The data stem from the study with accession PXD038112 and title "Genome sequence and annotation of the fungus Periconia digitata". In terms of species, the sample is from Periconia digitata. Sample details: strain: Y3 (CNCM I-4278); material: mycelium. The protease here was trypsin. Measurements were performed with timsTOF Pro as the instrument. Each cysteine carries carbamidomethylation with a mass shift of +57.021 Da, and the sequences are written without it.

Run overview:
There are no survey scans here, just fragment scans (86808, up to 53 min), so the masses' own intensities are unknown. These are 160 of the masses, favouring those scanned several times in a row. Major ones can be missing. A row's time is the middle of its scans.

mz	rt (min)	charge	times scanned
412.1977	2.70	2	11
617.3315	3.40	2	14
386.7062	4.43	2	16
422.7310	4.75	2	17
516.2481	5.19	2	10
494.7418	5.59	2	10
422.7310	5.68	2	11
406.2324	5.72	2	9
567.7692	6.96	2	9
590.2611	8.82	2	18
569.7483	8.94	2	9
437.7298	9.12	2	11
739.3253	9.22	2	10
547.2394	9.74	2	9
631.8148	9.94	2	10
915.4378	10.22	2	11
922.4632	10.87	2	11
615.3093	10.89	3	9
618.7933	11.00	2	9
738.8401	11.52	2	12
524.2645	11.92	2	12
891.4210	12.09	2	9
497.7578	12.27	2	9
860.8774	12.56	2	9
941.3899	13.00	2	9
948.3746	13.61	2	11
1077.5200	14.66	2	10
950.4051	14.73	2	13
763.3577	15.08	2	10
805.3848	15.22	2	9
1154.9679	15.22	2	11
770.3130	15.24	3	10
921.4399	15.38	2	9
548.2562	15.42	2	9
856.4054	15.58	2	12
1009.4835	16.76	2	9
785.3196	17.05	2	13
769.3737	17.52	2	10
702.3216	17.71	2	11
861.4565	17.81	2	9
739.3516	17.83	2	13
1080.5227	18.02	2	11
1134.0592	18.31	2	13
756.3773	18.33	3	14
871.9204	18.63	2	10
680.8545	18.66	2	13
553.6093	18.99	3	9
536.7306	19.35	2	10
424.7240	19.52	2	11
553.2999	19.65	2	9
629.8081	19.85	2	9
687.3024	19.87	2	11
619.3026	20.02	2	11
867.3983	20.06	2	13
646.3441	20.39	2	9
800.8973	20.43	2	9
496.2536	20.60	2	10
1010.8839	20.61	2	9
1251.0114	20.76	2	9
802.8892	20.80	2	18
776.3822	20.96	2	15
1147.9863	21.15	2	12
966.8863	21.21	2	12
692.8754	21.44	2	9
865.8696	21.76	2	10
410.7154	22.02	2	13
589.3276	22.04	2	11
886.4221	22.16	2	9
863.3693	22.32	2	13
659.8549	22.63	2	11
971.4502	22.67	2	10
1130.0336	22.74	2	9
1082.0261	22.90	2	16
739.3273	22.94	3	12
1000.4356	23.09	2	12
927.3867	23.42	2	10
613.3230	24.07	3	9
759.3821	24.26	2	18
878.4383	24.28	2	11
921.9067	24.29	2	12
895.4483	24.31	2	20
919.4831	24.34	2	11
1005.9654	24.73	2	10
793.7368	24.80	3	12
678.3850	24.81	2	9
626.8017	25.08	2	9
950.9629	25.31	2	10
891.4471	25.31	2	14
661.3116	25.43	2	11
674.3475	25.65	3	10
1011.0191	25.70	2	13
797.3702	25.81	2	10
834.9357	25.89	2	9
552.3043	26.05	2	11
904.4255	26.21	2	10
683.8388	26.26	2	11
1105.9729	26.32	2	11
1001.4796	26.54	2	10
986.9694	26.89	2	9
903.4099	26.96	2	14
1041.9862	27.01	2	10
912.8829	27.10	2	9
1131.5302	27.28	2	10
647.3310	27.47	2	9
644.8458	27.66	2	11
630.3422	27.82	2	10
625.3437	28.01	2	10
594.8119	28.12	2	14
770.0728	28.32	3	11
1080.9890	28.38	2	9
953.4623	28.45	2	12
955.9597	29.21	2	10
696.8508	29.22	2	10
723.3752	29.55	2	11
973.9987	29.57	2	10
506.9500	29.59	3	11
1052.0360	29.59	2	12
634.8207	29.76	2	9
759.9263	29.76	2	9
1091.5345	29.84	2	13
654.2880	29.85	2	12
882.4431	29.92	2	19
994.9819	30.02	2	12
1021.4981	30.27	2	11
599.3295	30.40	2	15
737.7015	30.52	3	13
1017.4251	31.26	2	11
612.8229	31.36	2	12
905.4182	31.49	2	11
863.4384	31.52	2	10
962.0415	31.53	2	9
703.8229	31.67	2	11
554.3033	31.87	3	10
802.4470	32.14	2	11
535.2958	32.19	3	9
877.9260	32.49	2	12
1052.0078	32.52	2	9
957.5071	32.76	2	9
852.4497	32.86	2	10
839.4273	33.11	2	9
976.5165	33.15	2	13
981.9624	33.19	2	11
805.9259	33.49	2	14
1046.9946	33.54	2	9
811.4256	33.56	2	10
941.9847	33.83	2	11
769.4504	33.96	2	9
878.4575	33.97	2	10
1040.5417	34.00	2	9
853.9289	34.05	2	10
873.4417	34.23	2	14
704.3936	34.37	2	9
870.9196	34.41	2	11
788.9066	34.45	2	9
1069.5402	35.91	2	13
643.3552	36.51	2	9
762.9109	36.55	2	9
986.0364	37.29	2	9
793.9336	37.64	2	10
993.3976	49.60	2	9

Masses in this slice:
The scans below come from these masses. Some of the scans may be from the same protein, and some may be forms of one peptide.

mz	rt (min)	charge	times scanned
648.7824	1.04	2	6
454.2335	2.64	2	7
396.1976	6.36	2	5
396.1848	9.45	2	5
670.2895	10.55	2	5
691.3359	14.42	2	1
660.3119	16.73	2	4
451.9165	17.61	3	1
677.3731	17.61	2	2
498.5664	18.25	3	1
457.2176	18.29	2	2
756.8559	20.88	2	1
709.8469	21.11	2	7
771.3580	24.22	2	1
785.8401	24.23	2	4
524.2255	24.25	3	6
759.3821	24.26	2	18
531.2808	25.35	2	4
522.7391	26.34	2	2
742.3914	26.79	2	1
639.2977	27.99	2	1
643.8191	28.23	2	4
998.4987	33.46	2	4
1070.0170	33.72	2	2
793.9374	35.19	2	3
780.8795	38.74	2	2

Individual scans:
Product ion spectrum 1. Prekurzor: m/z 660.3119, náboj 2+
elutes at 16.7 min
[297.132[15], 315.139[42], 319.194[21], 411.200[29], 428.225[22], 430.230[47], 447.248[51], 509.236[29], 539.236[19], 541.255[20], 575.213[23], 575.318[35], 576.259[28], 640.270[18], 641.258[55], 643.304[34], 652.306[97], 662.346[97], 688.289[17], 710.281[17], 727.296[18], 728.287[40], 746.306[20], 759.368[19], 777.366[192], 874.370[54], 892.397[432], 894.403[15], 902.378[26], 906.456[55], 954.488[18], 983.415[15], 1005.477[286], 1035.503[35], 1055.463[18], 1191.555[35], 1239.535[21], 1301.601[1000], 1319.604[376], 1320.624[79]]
Peak annotations: {"319.19": "y3", "447.25": "y4", "575.32": "y5", "662.35": "y6", "777.37": "y7", "892.40": "y8", "1005.48": "y9", "1191.56": "y10", "315.14": "b2", "428.23": "b3", "430.23": "y4-NH3", "759.37": "y7-H2O", "874.37": "y8-H2O", "297.13": "b2-H2O", "411.20": "b3-NH3", "640.27": "b5-H2O", "641.26": "b5-NH3", "727.30": "b6-H2O", "728.29": "b6-NH3", "983.42": "b8-H2O", "1319.60": "precursor"}
Candidates:
1) QWLDDSQQATK - firm
Protein: Heat shock protein 70 (PDIGIT_LOCUS3499, A0A9W4XRU6)

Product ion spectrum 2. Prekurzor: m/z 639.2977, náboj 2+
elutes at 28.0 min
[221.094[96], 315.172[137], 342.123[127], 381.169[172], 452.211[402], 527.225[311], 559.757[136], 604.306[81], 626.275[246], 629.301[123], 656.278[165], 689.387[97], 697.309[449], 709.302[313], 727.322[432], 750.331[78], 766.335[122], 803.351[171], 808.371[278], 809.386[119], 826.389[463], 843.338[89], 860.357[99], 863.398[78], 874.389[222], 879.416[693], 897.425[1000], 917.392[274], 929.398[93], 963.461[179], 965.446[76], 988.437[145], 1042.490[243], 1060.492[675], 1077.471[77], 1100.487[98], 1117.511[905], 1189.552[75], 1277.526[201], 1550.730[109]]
Peak annotations: {"381.17": "y4", "452.21": "y5", "1077.47": "y11", "656.28": "b6", "727.32": "b7", "826.39": "b8", "897.43": "b9", "1060.49": "b10", "1117.51": "b11", "709.30": "b7-H2O", "808.37": "b8-H2O", "879.42": "b9-H2O", "1042.49": "b10-H2O", "1100.49": "b11-NH3"}
Candidates:
1) SINPDEAVAYGAA - firm
Protein: Heat shock protein 70 (PDIGIT_LOCUS3499, A0A9W4XRU6)

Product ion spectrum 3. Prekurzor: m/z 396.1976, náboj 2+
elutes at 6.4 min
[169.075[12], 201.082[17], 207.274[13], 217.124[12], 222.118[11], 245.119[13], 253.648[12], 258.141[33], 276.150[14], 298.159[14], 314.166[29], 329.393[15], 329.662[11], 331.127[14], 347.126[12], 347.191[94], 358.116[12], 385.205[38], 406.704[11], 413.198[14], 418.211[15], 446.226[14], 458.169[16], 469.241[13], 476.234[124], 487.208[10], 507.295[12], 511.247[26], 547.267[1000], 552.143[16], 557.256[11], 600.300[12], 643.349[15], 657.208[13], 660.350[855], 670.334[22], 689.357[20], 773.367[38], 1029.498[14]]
Peak annotations: {"276.15": "y2", "347.19": "y3", "476.23": "y4", "547.27": "y5", "660.35": "y6", "258.14": "y2-H2O", "298.16": "b3-H2O", "314.17": "int. LAE", "385.21": "int. LAEA"}
Candidates:
1) MLAEAEK - firm
Protein: Heat shock protein 70 (PDIGIT_LOCUS3499, A0A9W4XRU6)

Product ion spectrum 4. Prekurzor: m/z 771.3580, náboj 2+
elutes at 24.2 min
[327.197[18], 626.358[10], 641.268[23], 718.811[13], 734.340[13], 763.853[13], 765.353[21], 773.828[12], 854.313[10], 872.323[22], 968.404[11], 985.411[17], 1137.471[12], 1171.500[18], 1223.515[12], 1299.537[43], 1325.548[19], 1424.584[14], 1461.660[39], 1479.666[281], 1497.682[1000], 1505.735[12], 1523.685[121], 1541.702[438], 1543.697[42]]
Peak annotations: {"327.20": "b3", "626.36": "b5", "765.35": "b6", "1223.52": "b10", "1325.55": "y11-H2O"}
Candidates:
1) VVQWLDDSQQATK with an aluminium ion in place of three protons (+23.958 Da) (unlocalised) - tentative
Protein: Heat shock protein 70 (PDIGIT_LOCUS3499, A0A9W4XRU6), if the peptide is right

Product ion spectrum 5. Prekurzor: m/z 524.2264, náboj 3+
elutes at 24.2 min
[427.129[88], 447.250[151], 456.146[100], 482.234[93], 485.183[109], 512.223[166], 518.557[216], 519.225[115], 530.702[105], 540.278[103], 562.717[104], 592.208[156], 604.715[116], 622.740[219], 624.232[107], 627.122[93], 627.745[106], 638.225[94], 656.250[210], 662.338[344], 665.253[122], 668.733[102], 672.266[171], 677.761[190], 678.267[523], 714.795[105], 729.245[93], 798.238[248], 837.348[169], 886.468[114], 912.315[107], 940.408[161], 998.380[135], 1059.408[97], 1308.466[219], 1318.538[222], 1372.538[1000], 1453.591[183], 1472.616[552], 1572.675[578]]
Peak annotations: no assignments
Candidates: none found

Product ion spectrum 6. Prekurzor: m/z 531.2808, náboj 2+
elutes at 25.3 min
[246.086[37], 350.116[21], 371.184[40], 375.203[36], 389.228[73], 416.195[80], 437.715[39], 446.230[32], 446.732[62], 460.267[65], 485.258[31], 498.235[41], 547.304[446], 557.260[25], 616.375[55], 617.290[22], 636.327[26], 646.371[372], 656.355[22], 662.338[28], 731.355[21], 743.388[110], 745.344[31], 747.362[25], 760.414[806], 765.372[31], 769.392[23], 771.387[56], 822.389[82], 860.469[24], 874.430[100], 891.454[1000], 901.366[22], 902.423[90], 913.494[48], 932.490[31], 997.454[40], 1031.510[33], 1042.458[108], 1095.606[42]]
Peak annotations: {"547.30": "y5", "646.37": "y6", "760.41": "y7", "891.45": "y8", "446.23": "y8²⁺", "416.20": "b4", "743.39": "y7-NH3", "874.43": "y8-NH3", "437.72": "y8-NH3²⁺", "498.24": "b5-NH3", "769.39": "b8-NH3"}
Candidates:
1) GIMNVSALEK - good
Protein: Heat shock protein 70 (PDIGIT_LOCUS3499, A0A9W4XRU6)

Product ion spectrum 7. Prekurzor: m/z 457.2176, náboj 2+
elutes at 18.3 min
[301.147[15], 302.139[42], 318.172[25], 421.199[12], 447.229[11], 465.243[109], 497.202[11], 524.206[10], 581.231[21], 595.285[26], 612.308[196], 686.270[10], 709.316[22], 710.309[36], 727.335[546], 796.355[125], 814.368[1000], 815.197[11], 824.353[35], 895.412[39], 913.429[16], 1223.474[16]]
Peak annotations: {"318.17": "y3", "465.24": "y4", "612.31": "y5", "727.34": "y6", "814.37": "y7", "710.31": "b6", "301.15": "y3-NH3", "447.23": "y4-H2O", "595.29": "y5-NH3", "709.32": "y6-H2O", "796.36": "y7-H2O", "913.43": "precursor", "497.20": "int. SDFF", "524.21": "int. DFFN"}
Candidates:
1) VSDFFNGK - firm
Protein: Heat shock protein 70 (PDIGIT_LOCUS3499, A0A9W4XRU6)

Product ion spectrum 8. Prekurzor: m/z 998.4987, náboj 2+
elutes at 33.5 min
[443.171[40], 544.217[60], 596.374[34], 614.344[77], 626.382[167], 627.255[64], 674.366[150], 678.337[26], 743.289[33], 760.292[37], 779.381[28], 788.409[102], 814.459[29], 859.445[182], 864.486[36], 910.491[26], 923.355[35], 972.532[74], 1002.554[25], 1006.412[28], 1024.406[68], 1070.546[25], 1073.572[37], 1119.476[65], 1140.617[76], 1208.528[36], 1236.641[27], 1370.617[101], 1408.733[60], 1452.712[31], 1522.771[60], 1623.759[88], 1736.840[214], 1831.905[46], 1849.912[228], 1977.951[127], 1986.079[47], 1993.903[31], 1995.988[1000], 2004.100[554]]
Peak annotations: {"626.38": "y6", "1070.55": "y10", "678.34": "b6", "779.38": "b7", "1370.62": "b12", "1623.76": "b15", "1736.84": "b16", "1849.91": "b17", "1831.91": "b17-H2O", "1995.99": "precursor"}
Candidates:
1) KSEVFSTFSDNQPGVLIQ - good
Protein: Heat shock protein 70 (PDIGIT_LOCUS3499, A0A9W4XRU6)

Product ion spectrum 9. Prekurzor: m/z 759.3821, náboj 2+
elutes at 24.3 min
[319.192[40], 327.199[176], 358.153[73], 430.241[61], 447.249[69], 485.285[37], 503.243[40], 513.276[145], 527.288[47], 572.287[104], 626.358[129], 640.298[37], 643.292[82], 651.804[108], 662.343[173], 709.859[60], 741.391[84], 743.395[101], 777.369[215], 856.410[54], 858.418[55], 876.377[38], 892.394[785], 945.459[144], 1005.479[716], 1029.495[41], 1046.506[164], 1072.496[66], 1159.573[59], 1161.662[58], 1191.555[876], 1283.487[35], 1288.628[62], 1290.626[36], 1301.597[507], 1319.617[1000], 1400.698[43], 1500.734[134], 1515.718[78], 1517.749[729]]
Against scan 1, this peptide measures about 198.14 Da heavier. Recurring here: scan 1's y3, y4, y6, y7, y8, y9 and y10. Moved by the same mass: that scan's b2 to 513.28 (b4 here), b3 to 626.36 (b5 here).
Peak annotations: {"319.19": "y3", "447.25": "y4", "662.34": "y6", "777.37": "y7", "892.39": "y8", "1005.48": "y9", "503.24": "y9²⁺", "1191.56": "y10", "1319.62": "y11", "709.86": "y12²⁺", "327.20": "b3", "513.28": "b4", "626.36": "b5", "741.39": "b6", "856.41": "b7", "1301.60": "y11-H2O", "651.80": "y11-NH3²⁺", "1400.70": "y12-H2O", "485.29": "a4", "1517.75": "precursor"}
Candidates:
1) VVQWLDDSQQATK - firm
Protein: Heat shock protein 70 (PDIGIT_LOCUS3499, A0A9W4XRU6)
Looks chimeric with: DIEITSDANGAPSVK, 2+, precursor 758.87. Ions: b5 572.29, y8 743.40, y10 945.46, y11 1046.51, y13 1288.63

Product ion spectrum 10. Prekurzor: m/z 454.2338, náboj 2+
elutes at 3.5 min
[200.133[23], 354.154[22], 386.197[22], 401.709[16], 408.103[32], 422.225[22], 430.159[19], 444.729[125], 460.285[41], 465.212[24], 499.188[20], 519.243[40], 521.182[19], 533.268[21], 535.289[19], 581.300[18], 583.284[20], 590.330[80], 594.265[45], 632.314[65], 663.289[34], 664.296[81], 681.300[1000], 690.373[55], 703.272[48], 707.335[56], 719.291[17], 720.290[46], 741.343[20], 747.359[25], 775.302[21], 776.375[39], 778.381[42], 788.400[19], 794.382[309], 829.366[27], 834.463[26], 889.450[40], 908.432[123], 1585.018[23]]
Peak annotations: {"422.23": "y4", "594.27": "y6", "681.30": "y7", "794.38": "y8", "519.24": "y5-H2O", "663.29": "y7-H2O", "776.38": "y8-H2O"}
Candidates:
1) ILSGDTSSK - firm
Protein: Heat shock protein 70 (PDIGIT_LOCUS3499, A0A9W4XRU6)

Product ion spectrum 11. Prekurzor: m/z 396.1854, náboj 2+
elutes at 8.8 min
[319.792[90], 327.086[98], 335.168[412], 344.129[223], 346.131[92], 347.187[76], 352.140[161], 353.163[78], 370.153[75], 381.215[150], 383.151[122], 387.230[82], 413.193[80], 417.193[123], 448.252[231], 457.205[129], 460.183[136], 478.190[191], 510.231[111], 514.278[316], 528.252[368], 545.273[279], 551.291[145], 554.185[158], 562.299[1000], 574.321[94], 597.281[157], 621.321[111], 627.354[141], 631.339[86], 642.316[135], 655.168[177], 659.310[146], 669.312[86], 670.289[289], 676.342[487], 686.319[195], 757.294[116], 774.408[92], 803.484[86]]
Peak annotations: {"448.25": "y4", "562.30": "y5", "676.34": "y6", "457.21": "b4", "545.27": "y5-NH3", "659.31": "y6-NH3"}
Candidates:
1) DNNLMGK - fair
Protein: Heat shock protein 70 (PDIGIT_LOCUS3499, A0A9W4XRU6), if the peptide is right

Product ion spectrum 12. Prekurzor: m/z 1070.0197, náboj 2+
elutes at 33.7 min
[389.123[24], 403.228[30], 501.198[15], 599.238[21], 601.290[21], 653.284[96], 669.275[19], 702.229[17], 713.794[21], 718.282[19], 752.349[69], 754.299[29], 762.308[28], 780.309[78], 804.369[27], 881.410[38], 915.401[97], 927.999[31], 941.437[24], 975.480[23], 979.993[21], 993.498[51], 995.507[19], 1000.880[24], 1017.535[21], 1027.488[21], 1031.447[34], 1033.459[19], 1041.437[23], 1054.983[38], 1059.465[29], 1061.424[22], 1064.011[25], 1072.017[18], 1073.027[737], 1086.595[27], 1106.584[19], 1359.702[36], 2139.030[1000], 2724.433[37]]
Peak annotations: {"653.28": "y5", "752.35": "y6", "993.50": "y8", "1106.58": "y9", "1359.70": "y12", "780.31": "b7", "1033.46": "b10", "975.48": "y8-H2O", "762.31": "b7-H2O", "2139.03": "precursor"}
Candidates:
1) STFSDNQPGVLIQVYEGER - good
Protein: Heat shock protein 70 (PDIGIT_LOCUS3499, A0A9W4XRU6)

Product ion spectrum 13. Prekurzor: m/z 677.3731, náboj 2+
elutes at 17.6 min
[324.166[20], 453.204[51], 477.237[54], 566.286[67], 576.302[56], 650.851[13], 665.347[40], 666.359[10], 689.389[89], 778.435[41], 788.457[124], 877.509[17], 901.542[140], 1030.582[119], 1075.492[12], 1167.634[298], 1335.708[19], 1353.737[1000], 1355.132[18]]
Peak annotations: {"477.24": "y5", "576.30": "y6", "689.39": "y7", "788.46": "y8", "901.54": "y9", "1030.58": "y10", "1167.63": "y11", "324.17": "b3", "453.20": "b4", "566.29": "b5", "665.35": "b6", "778.44": "b7", "877.51": "b8", "1353.74": "precursor"}
Candidates:
1) SVHEIVLVGGSTR - firm
Protein: Heat shock protein 70 (PDIGIT_LOCUS3499, A0A9W4XRU6)

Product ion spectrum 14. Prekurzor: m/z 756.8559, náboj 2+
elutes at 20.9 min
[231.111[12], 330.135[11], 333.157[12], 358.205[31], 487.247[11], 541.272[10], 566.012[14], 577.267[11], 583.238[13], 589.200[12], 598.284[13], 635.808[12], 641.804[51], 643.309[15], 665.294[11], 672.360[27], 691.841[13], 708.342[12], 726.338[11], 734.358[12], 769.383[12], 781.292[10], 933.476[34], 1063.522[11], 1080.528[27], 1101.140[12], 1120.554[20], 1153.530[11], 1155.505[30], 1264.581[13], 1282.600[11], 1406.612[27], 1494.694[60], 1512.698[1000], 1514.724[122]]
Peak annotations: {"358.21": "y3", "487.25": "y4", "672.36": "y6", "933.48": "y8", "1080.53": "y9", "598.28": "y10²⁺", "1282.60": "y11", "641.80": "y11²⁺", "231.11": "b2", "1155.51": "b10", "769.38": "y7-NH3", "1063.52": "y9-NH3", "1264.58": "y11-H2O", "1512.70": "precursor"}
Candidates:
1) MVSDFFNGKEPNK - firm
Protein: Heat shock protein 70 (PDIGIT_LOCUS3499, A0A9W4XRU6)

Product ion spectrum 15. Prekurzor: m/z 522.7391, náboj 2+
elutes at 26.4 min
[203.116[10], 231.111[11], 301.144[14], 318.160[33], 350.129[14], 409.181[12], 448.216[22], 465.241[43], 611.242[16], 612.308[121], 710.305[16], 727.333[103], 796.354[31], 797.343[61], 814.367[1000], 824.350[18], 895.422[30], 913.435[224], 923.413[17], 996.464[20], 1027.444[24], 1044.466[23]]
Relative to scan 7, the neutral mass is about 131.04 Da heavier. The peaks in common include that scan's y4, y5, y6 and y7.
Peak annotations: {"465.24": "y4", "612.31": "y5", "727.33": "y6", "814.37": "y7", "913.44": "y8", "231.11": "b2", "301.14": "y3-NH3", "448.22": "y4-NH3", "710.31": "y6-NH3", "796.35": "y7-H2O", "797.34": "y7-NH3", "895.42": "y8-H2O", "1044.47": "precursor", "350.13": "int. SDF", "409.18": "int. FFN"}
Candidates:
1) MVSDFFNGK - firm
Protein: Heat shock protein 70 (PDIGIT_LOCUS3499, A0A9W4XRU6)

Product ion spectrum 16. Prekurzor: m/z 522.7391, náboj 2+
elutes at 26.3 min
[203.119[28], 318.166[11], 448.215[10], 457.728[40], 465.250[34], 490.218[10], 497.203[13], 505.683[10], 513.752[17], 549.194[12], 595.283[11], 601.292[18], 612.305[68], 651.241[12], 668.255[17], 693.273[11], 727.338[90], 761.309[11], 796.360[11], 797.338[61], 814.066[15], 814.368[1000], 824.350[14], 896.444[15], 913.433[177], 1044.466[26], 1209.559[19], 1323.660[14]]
Same precursor as scan 15 and at about the same time. The peaks in common include that scan's y4, y5, y6, y7 and y8.
Peak annotations: {"465.25": "y4", "612.31": "y5", "727.34": "y6", "814.37": "y7", "913.43": "y8", "448.22": "y4-NH3", "595.28": "y5-NH3", "796.36": "y7-H2O", "797.34": "y7-NH3", "203.12": "a2", "497.20": "int. SDFF"}
Candidates:
1) MVSDFFNGK - firm
Protein: Heat shock protein 70 (PDIGIT_LOCUS3499, A0A9W4XRU6)

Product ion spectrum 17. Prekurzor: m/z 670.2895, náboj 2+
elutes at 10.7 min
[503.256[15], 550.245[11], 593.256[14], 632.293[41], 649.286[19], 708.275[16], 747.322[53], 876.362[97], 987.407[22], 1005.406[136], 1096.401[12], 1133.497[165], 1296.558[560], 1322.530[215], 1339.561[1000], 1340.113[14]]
Peak annotations: {"503.26": "y5", "632.29": "y6", "747.32": "y7", "876.36": "y8", "1005.41": "y9", "1133.50": "y10", "593.26": "b4", "708.28": "b5", "987.41": "y9-H2O", "1339.56": "precursor"}
Candidates:
1) [+43.0058]-YKEEDEAEAGR - fair
Protein: Heat shock protein 70 (PDIGIT_LOCUS3499, A0A9W4XRU6), if the peptide is right

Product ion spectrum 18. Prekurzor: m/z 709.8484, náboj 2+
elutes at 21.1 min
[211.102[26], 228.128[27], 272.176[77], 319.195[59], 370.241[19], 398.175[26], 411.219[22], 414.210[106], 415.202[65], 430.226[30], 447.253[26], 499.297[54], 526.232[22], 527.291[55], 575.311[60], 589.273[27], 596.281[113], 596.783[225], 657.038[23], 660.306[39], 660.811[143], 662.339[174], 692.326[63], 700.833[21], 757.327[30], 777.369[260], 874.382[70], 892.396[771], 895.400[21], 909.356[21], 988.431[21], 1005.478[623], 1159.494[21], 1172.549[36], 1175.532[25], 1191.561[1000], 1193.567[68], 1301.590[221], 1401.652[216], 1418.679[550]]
Compared with scan 9, this peptide measures about 99.07 Da lighter. Recurring here: scan 9's y3, y4, y6, y7, y8, y9 and y10. Moved by the same mass: scan 9's b4 to 414.21 (b3 here), b5 to 527.29 (b4 here).
Peak annotations: {"319.20": "y3", "447.25": "y4", "575.31": "y5", "662.34": "y6", "777.37": "y7", "892.40": "y8", "1005.48": "y9", "1191.56": "y10", "596.28": "y10²⁺", "660.31": "y11²⁺", "414.21": "b3", "527.29": "b4", "430.23": "y4-NH3", "874.38": "y8-H2O", "499.30": "a4", "700.83": "precursor-H2O²⁺", "1418.68": "precursor"}
Candidates:
1) VQWLDDSQQATK - firm
Protein: Heat shock protein 70 (PDIGIT_LOCUS3499, A0A9W4XRU6)

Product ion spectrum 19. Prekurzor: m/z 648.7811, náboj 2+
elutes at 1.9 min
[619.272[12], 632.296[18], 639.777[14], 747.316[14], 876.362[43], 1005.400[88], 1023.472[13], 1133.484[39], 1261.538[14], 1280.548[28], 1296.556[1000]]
Peak annotations: {"632.30": "y6", "747.32": "y7", "876.36": "y8", "1005.40": "y9", "639.78": "precursor-H2O²⁺"}
Candidates:
1) YKEEDEAEAGR - good
Protein: Heat shock protein 70 (PDIGIT_LOCUS3499, A0A9W4XRU6)

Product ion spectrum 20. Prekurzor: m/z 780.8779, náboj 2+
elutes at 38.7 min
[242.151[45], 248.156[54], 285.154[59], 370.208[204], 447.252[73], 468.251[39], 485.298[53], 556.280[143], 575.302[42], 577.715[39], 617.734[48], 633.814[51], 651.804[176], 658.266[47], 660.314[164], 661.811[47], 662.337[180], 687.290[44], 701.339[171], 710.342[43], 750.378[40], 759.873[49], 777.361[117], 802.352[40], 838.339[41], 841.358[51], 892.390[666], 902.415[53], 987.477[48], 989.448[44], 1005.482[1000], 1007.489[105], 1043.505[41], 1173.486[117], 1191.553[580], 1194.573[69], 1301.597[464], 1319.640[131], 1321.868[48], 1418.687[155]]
Relative to scan 9, the neutral mass is about 42.99 Da heavier. The peaks in common include scan 9's y4, y6, y7, y8, y9, y10 and y11. Shifted by that mass: scan 9's b4 to 556.28.
Peak annotations: {"248.16": "y2", "447.25": "y4", "575.30": "y5", "662.34": "y6", "777.36": "y7", "892.39": "y8", "1005.48": "y9", "1191.55": "y10", "1319.64": "y11", "660.31": "y11²⁺", "1418.69": "y12", "242.15": "b2", "370.21": "b3", "556.28": "b4", "987.48": "y9-H2O", "1301.60": "y11-H2O", "651.80": "y11-NH3²⁺", "701.34": "y12-NH3²⁺"}
Candidates:
1) [+43.0058]-VVQWLDDSQQATK - good
Protein: Heat shock protein 70 (PDIGIT_LOCUS3499, A0A9W4XRU6)

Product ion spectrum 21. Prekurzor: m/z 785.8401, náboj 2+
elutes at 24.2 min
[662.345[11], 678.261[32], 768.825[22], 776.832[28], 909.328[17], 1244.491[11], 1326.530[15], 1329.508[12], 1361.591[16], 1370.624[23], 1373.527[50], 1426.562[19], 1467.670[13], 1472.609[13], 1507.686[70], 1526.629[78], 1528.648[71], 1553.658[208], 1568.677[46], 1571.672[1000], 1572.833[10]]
Peak annotations: {"662.35": "y6", "1244.49": "y10", "909.33": "b7", "678.26": "y11-NH3²⁺", "776.83": "precursor-H2O²⁺"}
Candidates:
1) VVQWLDDSQQATK + an iron(III) ion in place of three protons (+52.911 Da) (site open) - tentative
Protein: Heat shock protein 70 (PDIGIT_LOCUS3499, A0A9W4XRU6), if the peptide is right

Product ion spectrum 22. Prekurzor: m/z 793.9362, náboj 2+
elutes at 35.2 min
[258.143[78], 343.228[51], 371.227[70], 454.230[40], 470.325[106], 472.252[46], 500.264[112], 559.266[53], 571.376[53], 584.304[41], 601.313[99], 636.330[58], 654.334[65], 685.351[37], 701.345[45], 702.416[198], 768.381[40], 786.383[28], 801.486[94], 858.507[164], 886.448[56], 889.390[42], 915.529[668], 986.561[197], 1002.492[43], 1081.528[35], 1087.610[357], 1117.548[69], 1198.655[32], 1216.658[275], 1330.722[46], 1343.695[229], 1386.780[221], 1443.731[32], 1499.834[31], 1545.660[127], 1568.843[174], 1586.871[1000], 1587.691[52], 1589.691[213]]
Peak annotations: {"470.33": "y4", "571.38": "y5", "702.42": "y6", "801.49": "y7", "858.51": "y8", "915.53": "y9", "986.56": "y10", "1087.61": "y11", "1216.66": "y12", "1499.83": "y15", "258.14": "b3", "371.23": "b4", "500.26": "b5", "601.31": "b6", "786.38": "b9", "1117.55": "b12", "1198.66": "y12-H2O", "654.33": "b7-H2O", "768.38": "b9-H2O", "1586.87": "precursor"}
Candidates:
1) SLGIETAGGVMTPLIK - firm
Protein: Heat shock protein 70 (PDIGIT_LOCUS3499, A0A9W4XRU6)

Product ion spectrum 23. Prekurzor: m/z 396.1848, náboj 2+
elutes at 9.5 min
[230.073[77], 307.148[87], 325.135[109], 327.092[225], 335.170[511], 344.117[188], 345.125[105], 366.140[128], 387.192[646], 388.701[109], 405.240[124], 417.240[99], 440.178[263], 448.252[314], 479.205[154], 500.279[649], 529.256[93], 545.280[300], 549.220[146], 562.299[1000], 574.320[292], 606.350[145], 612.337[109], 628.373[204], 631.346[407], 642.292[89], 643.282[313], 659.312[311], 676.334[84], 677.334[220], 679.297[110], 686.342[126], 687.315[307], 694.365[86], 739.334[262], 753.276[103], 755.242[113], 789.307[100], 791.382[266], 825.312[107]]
Peak annotations: {"335.17": "y3", "448.25": "y4", "562.30": "y5", "676.33": "y6", "230.07": "b2", "344.12": "b3", "659.31": "y6-NH3", "327.09": "b3-NH3", "440.18": "b4-NH3"}
Candidates:
1) DNNLMGK - fair
Protein: Heat shock protein 70 (PDIGIT_LOCUS3499, A0A9W4XRU6), if the peptide is right

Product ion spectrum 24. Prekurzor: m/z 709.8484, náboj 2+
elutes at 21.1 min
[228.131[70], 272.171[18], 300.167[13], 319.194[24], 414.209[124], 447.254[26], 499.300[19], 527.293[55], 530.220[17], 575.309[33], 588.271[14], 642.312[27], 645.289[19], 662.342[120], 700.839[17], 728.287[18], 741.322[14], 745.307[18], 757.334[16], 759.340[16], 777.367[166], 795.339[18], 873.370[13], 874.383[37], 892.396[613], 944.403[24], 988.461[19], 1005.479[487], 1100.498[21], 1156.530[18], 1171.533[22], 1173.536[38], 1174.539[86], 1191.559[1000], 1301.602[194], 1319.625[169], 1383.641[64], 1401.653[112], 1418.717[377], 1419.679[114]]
Same precursor as scan 18 and at about the same time. Recurring here: scan 18's y3, y4, y5, y6, y7, y8, y9 and y10.
Peak annotations: {"319.19": "y3", "447.25": "y4", "575.31": "y5", "662.34": "y6", "777.37": "y7", "892.40": "y8", "1005.48": "y9", "1191.56": "y10", "1319.63": "y11", "228.13": "b2", "414.21": "b3", "527.29": "b4", "642.31": "b5", "757.33": "b6", "1100.50": "b9", "1171.53": "b10", "874.38": "y8-H2O", "988.46": "y9-NH3", "1173.54": "y10-H2O", "1174.54": "y10-NH3", "1301.60": "y11-H2O", "499.30": "a4", "700.84": "precursor-H2O²⁺", "300.17": "int. WL", "530.22": "int. WLDD"}
Candidates:
1) VQWLDDSQQATK - firm
Protein: Heat shock protein 70 (PDIGIT_LOCUS3499, A0A9W4XRU6)

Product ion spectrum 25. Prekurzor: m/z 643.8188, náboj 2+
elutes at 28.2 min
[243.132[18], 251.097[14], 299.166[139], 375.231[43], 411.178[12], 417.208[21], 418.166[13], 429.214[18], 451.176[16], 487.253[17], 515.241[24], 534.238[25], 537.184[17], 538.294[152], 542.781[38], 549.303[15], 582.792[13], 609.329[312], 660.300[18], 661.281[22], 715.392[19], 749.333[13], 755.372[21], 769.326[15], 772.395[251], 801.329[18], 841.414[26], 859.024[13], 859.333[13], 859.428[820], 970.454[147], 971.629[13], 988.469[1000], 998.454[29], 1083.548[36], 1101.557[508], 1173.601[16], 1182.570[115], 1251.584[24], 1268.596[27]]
Peak annotations: {"375.23": "y3", "538.29": "y4", "609.33": "y5", "772.40": "y6", "859.43": "y7", "988.47": "y8", "1101.56": "y9", "299.17": "b3", "515.24": "b5", "749.33": "b7", "755.37": "y6-NH3", "841.41": "y7-H2O", "970.45": "y8-H2O", "1083.55": "y9-H2O", "411.18": "b4-NH3", "660.30": "b6-H2O", "661.28": "b6-NH3", "243.13": "int. LE", "451.18": "int. ESYA"}
Candidates:
1) NALESYAYSLR - firm
Protein: Heat shock protein 70 (PDIGIT_LOCUS3499, A0A9W4XRU6)

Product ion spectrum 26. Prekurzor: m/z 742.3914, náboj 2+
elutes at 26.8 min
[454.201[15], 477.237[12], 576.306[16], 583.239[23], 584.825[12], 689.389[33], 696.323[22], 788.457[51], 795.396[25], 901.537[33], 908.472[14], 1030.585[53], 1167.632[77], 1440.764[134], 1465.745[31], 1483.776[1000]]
Relative to scan 13, the neutral mass is about 130.04 Da heavier. Recurring here: that scan's y5, y6, y7, y8, y9, y10 and y11. Moved by the same mass: scan 13's b3 to 454.20 (b4 here), b4 to 583.24 (b5 here), b5 to 696.32 (b6 here), b6 to 795.40 (b7 here), b7 to 908.47 (b8 here).
Peak annotations: {"477.24": "y5", "576.31": "y6", "689.39": "y7", "788.46": "y8", "901.54": "y9", "1030.59": "y10", "1167.63": "y11", "454.20": "b4", "583.24": "b5", "696.32": "b6", "795.40": "b7", "908.47": "b8", "1483.78": "precursor"}
Candidates:
1) [+43.0058]-SSVHEIVLVGGSTR - fair
Protein: Heat shock protein 70 (PDIGIT_LOCUS3499, A0A9W4XRU6), if the peptide is right

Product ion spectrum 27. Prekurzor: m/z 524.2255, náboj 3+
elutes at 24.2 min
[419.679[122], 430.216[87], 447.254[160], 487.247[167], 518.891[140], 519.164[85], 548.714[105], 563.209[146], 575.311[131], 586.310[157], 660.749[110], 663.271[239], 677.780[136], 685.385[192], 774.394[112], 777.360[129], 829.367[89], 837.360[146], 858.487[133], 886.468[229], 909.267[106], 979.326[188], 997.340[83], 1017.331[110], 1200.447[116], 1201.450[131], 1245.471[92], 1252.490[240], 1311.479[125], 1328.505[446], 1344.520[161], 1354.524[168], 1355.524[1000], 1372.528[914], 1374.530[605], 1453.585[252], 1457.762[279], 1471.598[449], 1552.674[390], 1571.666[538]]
Compared with scan 24, the neutral mass is about 151.97 Da heavier. Shared peaks include that scan's y4 and y5. Shifted by that mass: that scan's y11 to 1471.60 (y12 here).
Peak annotations: {"447.25": "y4", "575.31": "y5", "1372.53": "y11", "1471.60": "y12", "1354.52": "y11-H2O", "1453.59": "y12-H2O", "979.33": "b8-NH3"}
Candidates:
1) VVQWLDDSQQATK with an iron(III) ion in place of three protons (+52.911 Da) (unlocalised) - good
Protein: Heat shock protein 70 (PDIGIT_LOCUS3499, A0A9W4XRU6)

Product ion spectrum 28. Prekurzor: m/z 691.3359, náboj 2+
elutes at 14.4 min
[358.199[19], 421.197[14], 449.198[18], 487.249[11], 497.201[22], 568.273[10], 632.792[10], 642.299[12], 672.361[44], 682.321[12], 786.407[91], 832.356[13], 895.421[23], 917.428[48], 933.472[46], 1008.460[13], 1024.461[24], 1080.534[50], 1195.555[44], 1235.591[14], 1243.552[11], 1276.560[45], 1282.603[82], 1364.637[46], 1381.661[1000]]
Compared with scan 14, the neutral mass is about 131.04 Da lighter. Shared peaks include that scan's y3, y4, y6, y8, y9 and y11. Shifted by that mass: scan 14's b10 to 1024.46 (b9 here).
Peak annotations: {"358.20": "y3", "487.25": "y4", "672.36": "y6", "786.41": "y7", "933.47": "y8", "1080.53": "y9", "1195.56": "y10", "1282.60": "y11", "449.20": "b4", "895.42": "b8", "1024.46": "b9", "632.79": "y11-H2O²⁺", "682.32": "precursor-H2O²⁺", "1381.66": "precursor", "497.20": "int. SDFF"}
Candidates:
1) VSDFFNGKEPNK - firm
Protein: Heat shock protein 70 (PDIGIT_LOCUS3499, A0A9W4XRU6)

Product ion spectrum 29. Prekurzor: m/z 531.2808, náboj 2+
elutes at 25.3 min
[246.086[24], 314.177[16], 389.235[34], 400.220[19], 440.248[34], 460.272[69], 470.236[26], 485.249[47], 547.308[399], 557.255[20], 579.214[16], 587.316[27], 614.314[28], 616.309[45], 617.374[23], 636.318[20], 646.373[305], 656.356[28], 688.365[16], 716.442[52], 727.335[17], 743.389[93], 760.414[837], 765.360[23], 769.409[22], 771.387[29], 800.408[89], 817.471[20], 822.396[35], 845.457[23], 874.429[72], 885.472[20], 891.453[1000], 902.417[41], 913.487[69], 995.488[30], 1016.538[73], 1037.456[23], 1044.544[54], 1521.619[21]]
Same precursor as scan 6 and at about the same time. Shared peaks include that scan's y5, y6, y7 and y8.
Peak annotations: {"389.24": "y3", "460.27": "y4", "547.31": "y5", "646.37": "y6", "760.41": "y7", "891.45": "y8", "743.39": "y7-NH3", "874.43": "y8-NH3"}
Candidates:
1) GIMNVSALEK - firm
Protein: Heat shock protein 70 (PDIGIT_LOCUS3499, A0A9W4XRU6)

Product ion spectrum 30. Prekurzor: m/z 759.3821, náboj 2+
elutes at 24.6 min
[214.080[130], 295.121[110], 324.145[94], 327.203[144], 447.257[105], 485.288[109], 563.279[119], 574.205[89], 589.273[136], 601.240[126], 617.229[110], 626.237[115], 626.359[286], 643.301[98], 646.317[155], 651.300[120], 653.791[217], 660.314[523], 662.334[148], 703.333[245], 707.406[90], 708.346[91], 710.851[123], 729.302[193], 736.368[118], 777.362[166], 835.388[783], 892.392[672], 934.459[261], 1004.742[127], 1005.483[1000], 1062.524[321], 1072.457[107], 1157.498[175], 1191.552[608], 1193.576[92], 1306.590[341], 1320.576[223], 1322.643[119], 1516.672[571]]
Same precursor as scan 9 and at about the same time. Recurring here: scan 9's b3, b5, y4, y6, y7, y8, y9 and y10.
Peak annotations: {"447.26": "y4", "662.33": "y6", "777.36": "y7", "892.39": "y8", "1005.48": "y9", "1191.55": "y10", "660.31": "y11²⁺", "327.20": "b3", "626.36": "b5", "651.30": "y11-H2O²⁺"}
Candidates:
1) VVQWLDDSQQATK - firm
Protein: Heat shock protein 70 (PDIGIT_LOCUS3499, A0A9W4XRU6)

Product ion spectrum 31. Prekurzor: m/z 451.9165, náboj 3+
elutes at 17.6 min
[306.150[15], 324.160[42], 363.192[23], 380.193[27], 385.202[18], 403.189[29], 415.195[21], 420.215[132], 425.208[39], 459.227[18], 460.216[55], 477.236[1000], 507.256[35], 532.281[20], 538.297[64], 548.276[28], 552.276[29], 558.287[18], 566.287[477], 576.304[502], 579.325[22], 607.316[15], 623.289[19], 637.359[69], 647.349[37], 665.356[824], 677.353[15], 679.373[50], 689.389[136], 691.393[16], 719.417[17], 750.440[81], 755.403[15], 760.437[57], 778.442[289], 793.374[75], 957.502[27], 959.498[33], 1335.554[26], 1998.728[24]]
Same neutral mass as scan 13, at another charge and at about the same time. The peaks in common include scan 13's b3, b5, b6, b7, y5, y6 and y7.
Peak annotations: {"363.19": "y3", "420.22": "y4", "477.24": "y5", "576.30": "y6", "689.39": "y7", "324.16": "b3", "566.29": "b5", "665.36": "b6", "778.44": "b7", "403.19": "y4-NH3", "459.23": "y5-H2O", "460.22": "y5-NH3", "558.29": "y6-H2O", "306.15": "b3-H2O", "548.28": "b5-H2O", "647.35": "b6-H2O", "637.36": "a6", "750.44": "a7"}
Candidates:
1) SVHEIVLVGGSTR - firm
Protein: Heat shock protein 70 (PDIGIT_LOCUS3499, A0A9W4XRU6)

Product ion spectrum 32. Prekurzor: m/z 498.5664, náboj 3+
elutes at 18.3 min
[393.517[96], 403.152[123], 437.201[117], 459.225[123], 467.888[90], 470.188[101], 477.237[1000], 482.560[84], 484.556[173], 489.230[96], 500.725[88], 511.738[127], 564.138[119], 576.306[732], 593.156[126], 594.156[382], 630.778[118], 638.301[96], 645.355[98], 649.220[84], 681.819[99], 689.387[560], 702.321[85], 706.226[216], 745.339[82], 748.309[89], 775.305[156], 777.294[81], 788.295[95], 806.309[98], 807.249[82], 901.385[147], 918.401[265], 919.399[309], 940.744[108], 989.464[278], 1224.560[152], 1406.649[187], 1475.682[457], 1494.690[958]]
Peak annotations: {"477.24": "y5", "576.31": "y6", "689.39": "y7", "1406.65": "y13", "706.23": "b6", "403.15": "b7²⁺", "459.23": "y5-H2O"}
Candidates:
1) SSVHEIVLVGGSTR, carrying an iron(III) ion in place of three protons (+52.911 Da) at an undetermined site - tentative
Protein: Heat shock protein 70 (PDIGIT_LOCUS3499, A0A9W4XRU6), if the peptide is right

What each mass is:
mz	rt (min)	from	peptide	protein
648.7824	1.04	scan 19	YKEEDEAEAGR	Heat shock protein 70 (A0A9W4XRU6)
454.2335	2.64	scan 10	ILSGDTSSK	Heat shock protein 70 (A0A9W4XRU6)
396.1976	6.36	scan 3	MLAEAEK	Heat shock protein 70 (A0A9W4XRU6)
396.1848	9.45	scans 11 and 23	DNNLMGK (uncertain)	Heat shock protein 70 (A0A9W4XRU6), if the peptide is right
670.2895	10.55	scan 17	[+43.0058]-YKEEDEAEAGR (uncertain)	Heat shock protein 70 (A0A9W4XRU6), if the peptide is right
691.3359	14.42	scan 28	VSDFFNGKEPNK	Heat shock protein 70 (A0A9W4XRU6)
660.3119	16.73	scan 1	QWLDDSQQATK	Heat shock protein 70 (A0A9W4XRU6)
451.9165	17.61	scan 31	SVHEIVLVGGSTR	Heat shock protein 70 (A0A9W4XRU6)
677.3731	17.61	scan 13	SVHEIVLVGGSTR	Heat shock protein 70 (A0A9W4XRU6)
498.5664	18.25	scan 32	SSVHEIVLVGGSTR plus an iron(III) ion in place of three protons (+52.911 Da), site not determined (only a guess)	Heat shock protein 70 (A0A9W4XRU6), if the peptide is right
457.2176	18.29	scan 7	VSDFFNGK	Heat shock protein 70 (A0A9W4XRU6)
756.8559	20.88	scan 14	MVSDFFNGKEPNK	Heat shock protein 70 (A0A9W4XRU6)
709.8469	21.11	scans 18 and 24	VQWLDDSQQATK	Heat shock protein 70 (A0A9W4XRU6)
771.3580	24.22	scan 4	VVQWLDDSQQATK and an aluminium ion in place of three protons (+23.958 Da), position not fixed by the fragments (only a guess)	Heat shock protein 70 (A0A9W4XRU6), if the peptide is right
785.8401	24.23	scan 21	VVQWLDDSQQATK, carrying an iron(III) ion in place of three protons (+52.911 Da) at an undetermined site (only a guess)	Heat shock protein 70 (A0A9W4XRU6), if the peptide is right
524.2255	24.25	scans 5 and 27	VVQWLDDSQQATK with an iron(III) ion in place of three protons (+52.911 Da) (unlocalised)	Heat shock protein 70 (A0A9W4XRU6)
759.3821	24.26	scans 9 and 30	VVQWLDDSQQATK	Heat shock protein 70 (A0A9W4XRU6)
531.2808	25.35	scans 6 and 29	GIMNVSALEK	Heat shock protein 70 (A0A9W4XRU6)
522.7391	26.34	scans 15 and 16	MVSDFFNGK	Heat shock protein 70 (A0A9W4XRU6)
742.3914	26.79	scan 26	[+43.0058]-SSVHEIVLVGGSTR (uncertain)	Heat shock protein 70 (A0A9W4XRU6), if the peptide is right
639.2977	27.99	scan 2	SINPDEAVAYGAA	Heat shock protein 70 (A0A9W4XRU6)
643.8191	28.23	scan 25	NALESYAYSLR	Heat shock protein 70 (A0A9W4XRU6)
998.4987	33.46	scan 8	KSEVFSTFSDNQPGVLIQ	Heat shock protein 70 (A0A9W4XRU6)
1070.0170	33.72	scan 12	STFSDNQPGVLIQVYEGER	Heat shock protein 70 (A0A9W4XRU6)
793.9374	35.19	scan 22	SLGIETAGGVMTPLIK	Heat shock protein 70 (A0A9W4XRU6)
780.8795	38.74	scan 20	[+43.0058]-VVQWLDDSQQATK	Heat shock protein 70 (A0A9W4XRU6)

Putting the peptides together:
- Scans 1, 2, 3, 6, 7, 8, 9, 10, 12, 13, 14, 15, 16, 18, 19, 20, 22, 24, 25, 27, 28, 29, 30 and 31: 17 peptides of Heat shock protein 70 (PDIGIT_LOCUS3499, A0A9W4XRU6). These scans cover residues 328-340, 347-372, 377-385, 399-414, 423-446, 483-492, 517-534, 539-549 and 576-588 of its 651 residues. Scans 4, 11, 17, 21, 23, 26 and 32 may belong here too.